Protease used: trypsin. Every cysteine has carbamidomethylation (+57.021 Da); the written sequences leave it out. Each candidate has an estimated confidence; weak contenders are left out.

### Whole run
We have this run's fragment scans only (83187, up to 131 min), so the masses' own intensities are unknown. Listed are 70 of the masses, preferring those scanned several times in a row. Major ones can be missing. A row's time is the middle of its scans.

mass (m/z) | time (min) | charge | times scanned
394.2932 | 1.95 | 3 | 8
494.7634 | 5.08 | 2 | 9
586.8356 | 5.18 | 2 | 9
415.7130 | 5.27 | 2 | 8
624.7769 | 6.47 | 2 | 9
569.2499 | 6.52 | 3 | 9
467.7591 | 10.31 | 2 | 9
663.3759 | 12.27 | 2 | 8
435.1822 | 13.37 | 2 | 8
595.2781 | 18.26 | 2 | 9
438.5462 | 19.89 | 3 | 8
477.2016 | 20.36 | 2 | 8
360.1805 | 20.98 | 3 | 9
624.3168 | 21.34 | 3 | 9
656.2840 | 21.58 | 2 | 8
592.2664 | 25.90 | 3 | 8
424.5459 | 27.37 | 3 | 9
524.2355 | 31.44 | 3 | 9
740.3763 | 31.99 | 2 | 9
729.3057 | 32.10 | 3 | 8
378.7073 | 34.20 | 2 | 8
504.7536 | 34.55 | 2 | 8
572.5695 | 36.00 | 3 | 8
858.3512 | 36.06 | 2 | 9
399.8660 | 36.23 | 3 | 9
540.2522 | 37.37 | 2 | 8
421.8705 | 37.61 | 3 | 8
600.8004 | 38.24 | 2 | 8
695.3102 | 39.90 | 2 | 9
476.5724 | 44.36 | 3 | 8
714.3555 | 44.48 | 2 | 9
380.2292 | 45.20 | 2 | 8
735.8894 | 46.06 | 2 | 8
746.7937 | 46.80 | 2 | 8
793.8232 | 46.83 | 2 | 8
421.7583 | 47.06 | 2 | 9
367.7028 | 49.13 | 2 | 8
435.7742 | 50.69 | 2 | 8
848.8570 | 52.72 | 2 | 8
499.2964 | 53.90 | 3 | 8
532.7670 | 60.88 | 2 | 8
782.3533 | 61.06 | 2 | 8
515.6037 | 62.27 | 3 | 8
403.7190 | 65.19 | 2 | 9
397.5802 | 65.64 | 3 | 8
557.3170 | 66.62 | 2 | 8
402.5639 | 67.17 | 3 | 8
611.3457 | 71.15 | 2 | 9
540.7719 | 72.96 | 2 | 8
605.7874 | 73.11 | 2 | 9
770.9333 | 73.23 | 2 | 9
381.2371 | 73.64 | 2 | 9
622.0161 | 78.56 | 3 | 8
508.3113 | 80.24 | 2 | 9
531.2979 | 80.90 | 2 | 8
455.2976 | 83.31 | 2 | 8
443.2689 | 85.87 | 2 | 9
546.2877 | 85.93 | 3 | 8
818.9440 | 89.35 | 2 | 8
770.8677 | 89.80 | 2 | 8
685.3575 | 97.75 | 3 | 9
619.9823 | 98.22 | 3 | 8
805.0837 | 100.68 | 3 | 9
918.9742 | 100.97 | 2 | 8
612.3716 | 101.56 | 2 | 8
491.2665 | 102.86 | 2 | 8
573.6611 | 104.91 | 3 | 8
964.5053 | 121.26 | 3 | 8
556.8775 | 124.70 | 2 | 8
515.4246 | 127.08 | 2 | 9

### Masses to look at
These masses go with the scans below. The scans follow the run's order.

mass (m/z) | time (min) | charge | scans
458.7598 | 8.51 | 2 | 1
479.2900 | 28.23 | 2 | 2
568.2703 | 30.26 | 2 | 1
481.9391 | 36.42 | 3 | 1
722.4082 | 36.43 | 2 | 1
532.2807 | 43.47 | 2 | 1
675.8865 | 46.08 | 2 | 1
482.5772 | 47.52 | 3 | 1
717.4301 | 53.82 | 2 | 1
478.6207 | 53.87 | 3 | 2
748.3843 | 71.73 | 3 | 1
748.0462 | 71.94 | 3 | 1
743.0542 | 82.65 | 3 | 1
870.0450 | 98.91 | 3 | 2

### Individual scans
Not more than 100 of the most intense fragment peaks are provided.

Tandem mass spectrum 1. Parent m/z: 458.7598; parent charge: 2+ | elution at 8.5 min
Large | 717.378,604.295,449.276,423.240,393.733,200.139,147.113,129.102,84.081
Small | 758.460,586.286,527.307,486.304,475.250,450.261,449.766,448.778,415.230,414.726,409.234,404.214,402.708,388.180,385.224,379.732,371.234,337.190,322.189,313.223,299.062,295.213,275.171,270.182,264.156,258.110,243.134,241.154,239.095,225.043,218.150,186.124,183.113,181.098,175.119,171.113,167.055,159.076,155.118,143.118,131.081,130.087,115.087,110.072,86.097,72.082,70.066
Annotated peaks: 84.08: immonium K-NH3, 86.10: immonium L/I, 129.10: y(1)-H2O, 130.09: y(1)-NH3, 147.11: y(1), 183.11: b(2)-NH3, 200.14: b(2), 218.15: y(2), 258.11: internal-AEG, 275.17: y(3), 295.21: b(3)-H2O, 313.22: b(3), 404.21: y(4), 414.73: y(8)-NH3++, 423.24: y(8)++, 475.25: y(5), 586.29: y(6)-H2O, 604.30: y(6), 717.38: y(7)
Match: AKLEAEGAK - 99%

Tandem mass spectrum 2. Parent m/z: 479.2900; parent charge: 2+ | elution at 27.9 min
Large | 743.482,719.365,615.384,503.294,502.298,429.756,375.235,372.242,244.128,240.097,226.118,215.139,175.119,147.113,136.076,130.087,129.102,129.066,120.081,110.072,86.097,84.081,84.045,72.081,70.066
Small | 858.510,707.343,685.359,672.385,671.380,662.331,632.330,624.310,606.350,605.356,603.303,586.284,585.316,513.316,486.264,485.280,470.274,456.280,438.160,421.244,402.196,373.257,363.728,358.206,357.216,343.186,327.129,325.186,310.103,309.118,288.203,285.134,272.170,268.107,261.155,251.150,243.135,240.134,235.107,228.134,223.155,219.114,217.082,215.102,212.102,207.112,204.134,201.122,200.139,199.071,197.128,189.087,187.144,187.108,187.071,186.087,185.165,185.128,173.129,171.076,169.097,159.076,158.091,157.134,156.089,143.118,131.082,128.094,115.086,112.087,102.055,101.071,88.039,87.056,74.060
Annotated peaks: 72.08: immonium V, 84.05: immonium E-H2O, 84.08: immonium K-NH3, 86.10: immonium L/I, 88.04: immonium D, 102.06: immonium E, 112.09: immonium R-NH3, 158.09: y(1)-NH3, 175.12: y(1), 187.11: a(2), 215.10: b(2), 243.14: y(4)-NH3++, 325.19: b(3)-H2O, 357.22: internal-DKI, 363.73: y(6)-NH3++, 372.24: y(6)++, 373.26: y(3), 421.24: y(7)-NH3++, 429.76: y(7)++, 456.28: b(4), 502.30: y(4), 585.32: b(5), 615.38: y(5), 743.48: y(6), 858.51: y(7)
Match: VDKIEVVR - 99%

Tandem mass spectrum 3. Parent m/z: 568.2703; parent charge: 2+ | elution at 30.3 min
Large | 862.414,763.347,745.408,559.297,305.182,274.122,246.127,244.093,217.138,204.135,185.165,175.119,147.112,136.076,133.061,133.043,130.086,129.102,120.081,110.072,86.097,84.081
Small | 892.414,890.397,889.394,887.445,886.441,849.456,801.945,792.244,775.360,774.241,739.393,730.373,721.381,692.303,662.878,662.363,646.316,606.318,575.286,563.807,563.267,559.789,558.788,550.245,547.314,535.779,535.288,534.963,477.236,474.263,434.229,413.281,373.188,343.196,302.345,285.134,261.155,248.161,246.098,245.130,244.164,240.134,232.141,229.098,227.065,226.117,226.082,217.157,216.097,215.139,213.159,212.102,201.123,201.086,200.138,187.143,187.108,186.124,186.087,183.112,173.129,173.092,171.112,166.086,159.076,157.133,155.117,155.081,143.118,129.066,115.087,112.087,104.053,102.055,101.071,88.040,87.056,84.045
Annotated peaks: 84.05: immonium E-H2O, 84.08: immonium K-NH3, 86.10: immonium L/I, 102.06: immonium E, 129.10: y(1)-H2O, 130.09: y(1)-NH3, 133.04: a(1), 147.11: y(1), 186.12: y(2)-H2O, 187.11: y(2)-NH3, 204.14: y(2), 246.13: a(2), 274.12: b(2), 305.18: y(3), 373.19: b(3), 434.23: y(4), 563.27: y(5), 692.30: y(6), 763.35: y(7), 862.41: y(8)
Match: CIVAEEETGK - 99%

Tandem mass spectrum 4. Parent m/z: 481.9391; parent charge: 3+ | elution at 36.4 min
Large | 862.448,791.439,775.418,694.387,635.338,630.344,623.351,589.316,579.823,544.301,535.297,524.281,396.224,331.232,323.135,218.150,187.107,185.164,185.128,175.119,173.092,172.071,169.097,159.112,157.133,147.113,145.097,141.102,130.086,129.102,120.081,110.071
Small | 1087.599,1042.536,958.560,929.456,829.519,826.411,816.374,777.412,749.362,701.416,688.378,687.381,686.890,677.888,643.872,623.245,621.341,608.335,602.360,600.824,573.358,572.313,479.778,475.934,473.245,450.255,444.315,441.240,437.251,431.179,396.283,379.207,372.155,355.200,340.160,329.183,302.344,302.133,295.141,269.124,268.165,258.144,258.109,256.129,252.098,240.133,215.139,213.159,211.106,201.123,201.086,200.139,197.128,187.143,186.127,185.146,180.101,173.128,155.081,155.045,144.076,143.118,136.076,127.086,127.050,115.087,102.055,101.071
Annotated peaks: 101.07: immonium Q, 102.06: immonium E, 129.10: y(1)-H2O, 130.09: y(1)-NH3, 147.11: y(1), 157.13: a(2), 185.13: b(2), 200.14: y(2)-H2O, 201.12: y(2)-NH3, 218.15: y(2), 268.17: b(3)-H2O, 302.13: internal-TAE, 331.23: y(3), 431.18: internal-TAEE, 444.32: y(4), 475.93: prec-H2O+++, 479.78: y(8)++, 535.30: y(9)-H2O++, 544.30: y(9)++, 573.36: y(5), 579.82: y(10)++, 621.34: y(11)-H2O++, 630.34: y(11)++, 677.89: y(12)-H2O++, 686.89: y(12)++, 701.42: y(6), 829.52: y(7), 958.56: y(8), 1087.60: y(9)
Match: ALTAEEKQEIIAK - 99%
Another precursor seems to contribute: GNPAVSYVR (2+, m/z 481.76): 172.07: b(2), 175.12: y(1), 269.12: b(3), 340.16: b(4), 437.25: y(3), 524.28: y(4), 623.35: y(5), 694.39: y(6), 791.44: y(7)

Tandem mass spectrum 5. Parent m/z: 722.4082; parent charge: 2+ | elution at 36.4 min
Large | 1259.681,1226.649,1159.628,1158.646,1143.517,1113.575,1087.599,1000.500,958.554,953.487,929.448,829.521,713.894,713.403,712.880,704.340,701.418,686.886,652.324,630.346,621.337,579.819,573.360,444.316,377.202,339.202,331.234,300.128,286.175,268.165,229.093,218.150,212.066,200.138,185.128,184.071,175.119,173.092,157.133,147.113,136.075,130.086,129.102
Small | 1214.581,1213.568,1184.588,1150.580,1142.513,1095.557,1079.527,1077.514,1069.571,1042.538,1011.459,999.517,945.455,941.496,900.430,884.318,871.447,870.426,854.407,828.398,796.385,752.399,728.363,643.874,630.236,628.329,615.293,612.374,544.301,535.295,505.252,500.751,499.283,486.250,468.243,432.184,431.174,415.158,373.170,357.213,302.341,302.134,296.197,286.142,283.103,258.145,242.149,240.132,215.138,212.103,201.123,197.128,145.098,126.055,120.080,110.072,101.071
Same neutral mass as scan 4, at another charge and at about the same time. Shared peaks include scan 4's y(6), y(7), y(8), y(9), y(9)++, y(10)++, y(11)++ and y(12)++.
Annotated peaks: 101.07: immonium Q, 129.10: y(1)-H2O, 130.09: y(1)-NH3, 145.10: internal-TA-CO, 147.11: y(1), 157.13: a(2), 173.09: internal-TA, 185.13: b(2), 197.13: internal-LT-H2O, 200.14: y(2)-H2O, 201.12: y(2)-NH3, 215.14: internal-LT, 218.15: y(2), 240.13: internal-EK-H2O, 258.15: internal-EK, 268.17: b(3)-H2O, 286.18: b(3), 302.13: internal-TAE, 331.23: y(3), 339.20: b(4)-H2O, 357.21: b(4), 431.17: internal-TAEE, 444.32: y(4), 468.24: b(5)-H2O, 486.25: b(5), 499.28: internal-KQEI, 500.75: b(9)++, 535.30: y(9)-H2O++, 544.30: y(9)++, 573.36: y(5), 579.82: y(10)++, 615.29: b(6), 621.34: y(11)-H2O++, 630.35: y(11)++, 686.89: y(12)++, 701.42: y(6), 713.40: prec-H2O++, 713.89: prec-NH3++, 829.52: y(7), 871.45: b(8), 958.55: y(8), 1000.50: b(9), 1087.60: y(9), 1095.56: b(10)-H2O, 1113.58: b(10), 1158.65: y(10), 1226.65: b(11), 1259.68: y(11)
Match: ALTAEEKQEIIAK - 99%

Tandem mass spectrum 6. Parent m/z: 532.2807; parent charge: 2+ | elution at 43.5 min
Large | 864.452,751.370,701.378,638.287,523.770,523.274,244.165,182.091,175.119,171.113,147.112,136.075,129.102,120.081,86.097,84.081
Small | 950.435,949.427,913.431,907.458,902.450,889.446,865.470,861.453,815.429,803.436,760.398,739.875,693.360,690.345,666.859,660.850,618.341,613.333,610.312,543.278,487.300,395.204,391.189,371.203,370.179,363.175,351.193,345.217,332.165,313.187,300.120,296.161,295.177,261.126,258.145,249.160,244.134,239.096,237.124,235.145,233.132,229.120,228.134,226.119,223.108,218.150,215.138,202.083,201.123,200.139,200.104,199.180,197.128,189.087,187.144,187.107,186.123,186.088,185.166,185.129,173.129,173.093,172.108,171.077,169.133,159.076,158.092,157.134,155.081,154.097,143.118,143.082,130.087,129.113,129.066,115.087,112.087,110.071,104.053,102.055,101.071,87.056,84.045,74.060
Annotated peaks: 84.05: immonium E-H2O, 86.10: immonium L/I, 102.06: immonium E, 112.09: immonium R-NH3, 120.08: immonium F, 129.11: a(1), 158.09: y(1)-NH3, 175.12: y(1), 371.20: b(3), 523.27: prec-H2O++, 523.77: prec-NH3++, 613.33: b(5), 693.36: y(5), 760.40: b(6), 861.45: a(7), 889.45: b(7), 907.46: y(7)
Match: RVDEIFER - 95%

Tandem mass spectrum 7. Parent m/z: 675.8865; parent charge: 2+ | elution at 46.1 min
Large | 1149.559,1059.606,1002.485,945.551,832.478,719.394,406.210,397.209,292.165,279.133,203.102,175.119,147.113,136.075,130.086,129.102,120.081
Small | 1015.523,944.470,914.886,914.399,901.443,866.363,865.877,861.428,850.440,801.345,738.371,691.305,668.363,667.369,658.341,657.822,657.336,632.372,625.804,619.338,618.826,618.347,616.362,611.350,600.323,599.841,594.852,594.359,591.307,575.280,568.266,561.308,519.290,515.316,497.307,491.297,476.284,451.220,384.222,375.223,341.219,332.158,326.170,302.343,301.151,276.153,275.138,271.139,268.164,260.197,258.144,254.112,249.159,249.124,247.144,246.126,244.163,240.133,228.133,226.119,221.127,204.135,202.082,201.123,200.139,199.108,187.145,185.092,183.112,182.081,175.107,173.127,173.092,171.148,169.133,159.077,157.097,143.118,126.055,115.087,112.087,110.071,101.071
Annotated peaks: 129.10: y(1)-H2O, 130.09: y(1)-NH3, 136.08: immonium Y, 147.11: y(1), 258.14: y(2)-H2O, 275.14: b(2)-NH3, 276.15: y(2), 292.17: b(2), 341.22: internal-NII, 375.22: y(3), 406.21: b(3), 491.30: a(4), 519.29: b(4), 594.36: y(11)++, 618.35: y(6), 632.37: b(5), 667.37: prec-NH3++, 719.39: y(7), 832.48: y(8), 945.55: y(9), 1059.61: y(10)
Match: YKNIITGSVVEK - 99%

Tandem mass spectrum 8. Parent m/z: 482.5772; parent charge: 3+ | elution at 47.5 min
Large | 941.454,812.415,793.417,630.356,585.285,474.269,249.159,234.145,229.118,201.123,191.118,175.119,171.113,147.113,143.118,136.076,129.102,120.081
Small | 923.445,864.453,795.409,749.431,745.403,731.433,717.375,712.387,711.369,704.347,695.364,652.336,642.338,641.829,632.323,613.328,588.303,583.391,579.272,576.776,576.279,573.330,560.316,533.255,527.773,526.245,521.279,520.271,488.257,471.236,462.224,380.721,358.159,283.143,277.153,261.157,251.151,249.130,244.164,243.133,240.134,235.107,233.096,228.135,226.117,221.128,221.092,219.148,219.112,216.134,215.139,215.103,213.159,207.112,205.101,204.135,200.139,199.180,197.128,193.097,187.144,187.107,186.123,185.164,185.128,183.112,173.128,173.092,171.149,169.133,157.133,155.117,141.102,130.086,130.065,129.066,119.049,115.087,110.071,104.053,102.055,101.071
Annotated peaks: 102.06: immonium E, 129.10: y(1)-H2O, 130.09: y(1)-NH3, 136.08: immonium Y, 147.11: y(1), 173.09: y(3)-H2O++, 216.13: y(2)-H2O, 234.15: y(2), 249.16: a(2), 277.15: b(2), 358.16: internal-DIE, 462.22: y(8)-H2O++, 471.24: y(8)++, 526.25: y(4), 527.77: y(9)++, 576.28: y(10)-H2O++, 576.78: y(10)-NH3++, 585.29: y(10)++, 641.83: y(11)++, 711.37: y(6), 812.42: y(7), 923.45: y(8)-H2O, 941.45: y(8)
Match: YIDIETGKYESK - 99%

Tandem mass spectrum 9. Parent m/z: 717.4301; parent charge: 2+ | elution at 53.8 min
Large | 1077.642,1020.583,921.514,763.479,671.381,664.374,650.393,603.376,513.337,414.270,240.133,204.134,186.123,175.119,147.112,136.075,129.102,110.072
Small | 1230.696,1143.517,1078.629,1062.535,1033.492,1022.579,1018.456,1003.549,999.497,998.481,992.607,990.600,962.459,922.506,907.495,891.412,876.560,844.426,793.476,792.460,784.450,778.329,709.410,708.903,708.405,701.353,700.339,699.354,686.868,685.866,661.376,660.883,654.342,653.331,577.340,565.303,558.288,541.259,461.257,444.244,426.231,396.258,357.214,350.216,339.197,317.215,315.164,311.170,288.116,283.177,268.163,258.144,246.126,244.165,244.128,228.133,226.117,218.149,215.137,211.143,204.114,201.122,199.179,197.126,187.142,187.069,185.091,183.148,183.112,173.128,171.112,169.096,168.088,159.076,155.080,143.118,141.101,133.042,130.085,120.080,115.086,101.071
Annotated peaks: 110.07: immonium H, 129.10: y(1)-H2O, 130.09: y(1)-NH3, 143.12: internal-IG-CO, 147.11: y(1), 171.11: internal-IG, 183.15: internal-PI-CO, 186.12: y(2)-H2O, 197.13: internal-VP, 201.12: a(2), 204.13: y(2), 211.14: internal-PI, 228.13: internal-NI, 244.13: internal-DK, 268.16: internal-PIG, 315.16: internal-SNI, 317.22: y(3), 339.20: b(3)-H2O, 350.22: internal-IHV, 357.21: b(3), 396.26: y(4)-H2O, 414.27: y(4), 426.23: b(4)-H2O, 444.24: b(4), 461.26: b(8)++, 513.34: y(5), 541.26: b(5)-NH3, 558.29: b(5), 603.38: y(11)++, 650.39: y(6), 654.34: b(6)-NH3, 660.88: y(12)++, 671.38: b(6), 708.90: prec-NH3++, 763.48: y(7), 784.45: b(7), 876.56: y(8), 921.51: b(8), 990.60: y(9), 1003.55: b(9)-NH3, 1020.58: b(9), 1077.64: y(10), 1230.70: b(11)
Match: LDKSNIIHVPIGK - 99%

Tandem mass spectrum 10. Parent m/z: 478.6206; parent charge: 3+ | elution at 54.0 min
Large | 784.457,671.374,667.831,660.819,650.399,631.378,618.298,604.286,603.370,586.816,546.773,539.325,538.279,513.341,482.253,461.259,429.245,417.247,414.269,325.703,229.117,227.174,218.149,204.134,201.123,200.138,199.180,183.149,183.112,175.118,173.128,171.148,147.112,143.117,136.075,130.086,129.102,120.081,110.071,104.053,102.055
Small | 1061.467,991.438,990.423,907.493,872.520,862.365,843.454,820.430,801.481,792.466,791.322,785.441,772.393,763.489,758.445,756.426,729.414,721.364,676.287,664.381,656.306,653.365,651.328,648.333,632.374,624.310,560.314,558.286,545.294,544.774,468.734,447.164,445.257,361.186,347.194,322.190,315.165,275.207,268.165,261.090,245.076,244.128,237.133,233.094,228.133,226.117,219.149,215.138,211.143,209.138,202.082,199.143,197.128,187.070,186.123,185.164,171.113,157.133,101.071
The same neutral mass as scan 9, at another charge and at about the same time. Shared peaks include that scan's b(8)++, y(1), y(2), y(4), y(5), y(6), y(7) and y(11)++.
Annotated peaks: 110.07: immonium H, 129.10: y(1)-H2O, 130.09: y(1)-NH3, 147.11: y(1), 186.12: y(2)-H2O, 201.12: a(2), 204.13: y(2), 229.12: b(2), 268.17: internal-PIG, 315.17: internal-SNI, 325.70: y(6)++, 414.27: y(4), 461.26: b(8)++, 513.34: y(5), 539.33: y(10)++, 558.29: b(5), 603.37: y(11)++, 650.40: y(6), 653.37: b(6)-H2O, 671.37: b(6), 763.49: y(7), 784.46: b(7)
Match: LDKSNIIHVPIGK - 99%

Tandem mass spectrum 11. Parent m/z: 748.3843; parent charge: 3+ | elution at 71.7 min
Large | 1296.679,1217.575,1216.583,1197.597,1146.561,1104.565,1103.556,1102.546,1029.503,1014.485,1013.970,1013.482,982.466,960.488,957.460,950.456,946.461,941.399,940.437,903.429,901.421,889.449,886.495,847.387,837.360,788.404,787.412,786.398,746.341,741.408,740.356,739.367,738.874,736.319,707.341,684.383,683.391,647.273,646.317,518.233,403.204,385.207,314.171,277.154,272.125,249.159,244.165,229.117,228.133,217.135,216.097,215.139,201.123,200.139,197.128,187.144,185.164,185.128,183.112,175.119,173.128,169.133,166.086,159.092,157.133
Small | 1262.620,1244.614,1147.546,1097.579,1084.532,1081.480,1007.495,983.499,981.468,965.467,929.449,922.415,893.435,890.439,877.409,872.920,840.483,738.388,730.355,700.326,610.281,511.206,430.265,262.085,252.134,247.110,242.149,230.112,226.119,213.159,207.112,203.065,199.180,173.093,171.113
Annotated peaks: 157.13: a(2), 175.12: y(1), 185.13: b(2), 272.13: internal-AEA, 314.17: b(3), 385.21: b(4), 403.20: y(3), 518.23: y(4), 647.27: y(5), 741.41: b(7), 746.34: y(6), 840.48: b(8), 847.39: y(7), 872.92: y(16)++, 946.46: y(8), 1029.50: y(19)++, 1084.53: y(10)-H2O, 1102.55: y(10), 1103.56: y(10) isotope, 1104.57: y(10) 2nd isotope, 1197.60: b(12), 1217.58: y(11), 1296.68: b(13)
Match: IAEALDKVGQDGVVTVEDNNR via the M+1 peak - 99%

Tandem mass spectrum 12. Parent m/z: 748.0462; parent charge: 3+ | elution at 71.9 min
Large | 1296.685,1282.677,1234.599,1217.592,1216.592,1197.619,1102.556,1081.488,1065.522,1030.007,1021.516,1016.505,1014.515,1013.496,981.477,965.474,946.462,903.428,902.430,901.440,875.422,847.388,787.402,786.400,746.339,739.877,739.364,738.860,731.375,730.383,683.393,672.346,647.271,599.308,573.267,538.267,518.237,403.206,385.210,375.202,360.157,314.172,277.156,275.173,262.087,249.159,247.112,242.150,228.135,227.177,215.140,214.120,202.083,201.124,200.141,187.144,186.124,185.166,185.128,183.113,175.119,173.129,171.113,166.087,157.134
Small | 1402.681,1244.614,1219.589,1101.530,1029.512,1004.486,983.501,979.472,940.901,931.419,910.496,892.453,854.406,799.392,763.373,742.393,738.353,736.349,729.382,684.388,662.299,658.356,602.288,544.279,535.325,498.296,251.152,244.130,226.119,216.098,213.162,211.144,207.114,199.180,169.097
Annotated peaks: 157.13: a(2), 175.12: y(1), 185.13: b(2), 314.17: b(3), 385.21: b(4), 403.21: y(3), 498.30: b(5), 518.24: y(4), 599.31: b(12)++, 647.27: y(5), 746.34: y(6), 847.39: y(7), 946.46: y(8), 1029.51: y(19)++, 1030.01: y(19)++ isotope, 1102.56: y(10), 1197.62: b(12), 1217.59: y(11), 1296.69: b(13), 1402.68: y(13)
Match: IAEALDKVGQDGVVTVEDNNR - 99%

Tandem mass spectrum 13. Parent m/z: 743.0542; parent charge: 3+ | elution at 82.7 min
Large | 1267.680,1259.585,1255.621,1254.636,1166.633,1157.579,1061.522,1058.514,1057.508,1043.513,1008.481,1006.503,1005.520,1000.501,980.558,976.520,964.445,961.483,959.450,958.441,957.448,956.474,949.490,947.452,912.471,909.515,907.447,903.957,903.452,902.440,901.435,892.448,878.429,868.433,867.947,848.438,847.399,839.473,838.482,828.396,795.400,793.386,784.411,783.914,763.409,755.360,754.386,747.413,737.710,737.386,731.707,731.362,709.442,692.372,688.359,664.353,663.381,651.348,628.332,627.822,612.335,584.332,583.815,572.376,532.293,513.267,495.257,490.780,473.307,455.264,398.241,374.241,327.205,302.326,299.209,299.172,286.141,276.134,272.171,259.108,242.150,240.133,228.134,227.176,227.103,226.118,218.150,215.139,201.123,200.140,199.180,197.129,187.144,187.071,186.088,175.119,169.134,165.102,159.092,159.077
Annotated peaks: none made
Match: not identified

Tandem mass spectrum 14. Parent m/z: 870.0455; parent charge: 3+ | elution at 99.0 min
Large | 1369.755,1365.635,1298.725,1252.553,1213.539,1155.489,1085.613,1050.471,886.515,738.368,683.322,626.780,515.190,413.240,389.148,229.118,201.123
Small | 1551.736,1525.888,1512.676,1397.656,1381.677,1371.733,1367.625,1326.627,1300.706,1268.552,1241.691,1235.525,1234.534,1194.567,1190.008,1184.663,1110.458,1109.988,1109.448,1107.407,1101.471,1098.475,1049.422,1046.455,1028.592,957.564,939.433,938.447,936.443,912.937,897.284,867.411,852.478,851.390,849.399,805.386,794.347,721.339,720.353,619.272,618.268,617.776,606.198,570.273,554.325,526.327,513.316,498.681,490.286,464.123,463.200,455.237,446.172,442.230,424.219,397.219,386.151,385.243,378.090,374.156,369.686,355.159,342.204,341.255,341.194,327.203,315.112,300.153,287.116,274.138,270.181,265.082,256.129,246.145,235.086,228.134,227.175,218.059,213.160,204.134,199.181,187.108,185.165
Annotated peaks: 201.12: a(2), 229.12: b(2), 342.20: b(3), 369.69: y(6)++, 721.34: y(6)-NH3, 738.37: y(6), 849.40: y(7)-H2O, 867.41: y(7), 1190.01: y(20)++
Match: IDLSNMSIYDQGCNEEFQNAMK via the M+1 peak - 35%

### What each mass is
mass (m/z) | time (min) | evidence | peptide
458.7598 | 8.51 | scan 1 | AKLEAEGAK
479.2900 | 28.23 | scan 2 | VDKIEVVR
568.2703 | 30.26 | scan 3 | CIVAEEETGK
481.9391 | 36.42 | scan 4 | ALTAEEKQEIIAK
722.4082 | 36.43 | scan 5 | ALTAEEKQEIIAK
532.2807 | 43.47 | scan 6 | RVDEIFER
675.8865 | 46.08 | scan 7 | YKNIITGSVVEK
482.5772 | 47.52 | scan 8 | YIDIETGKYESK
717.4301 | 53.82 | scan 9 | LDKSNIIHVPIGK
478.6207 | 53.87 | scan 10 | LDKSNIIHVPIGK
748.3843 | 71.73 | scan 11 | IAEALDKVGQDGVVTVEDNNR via the M+1 peak
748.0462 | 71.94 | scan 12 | IAEALDKVGQDGVVTVEDNNR
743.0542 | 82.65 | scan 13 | not assigned
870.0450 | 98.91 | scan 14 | IDLSNMSIYDQGCNEEFQNAMK via the M+1 peak (only a guess)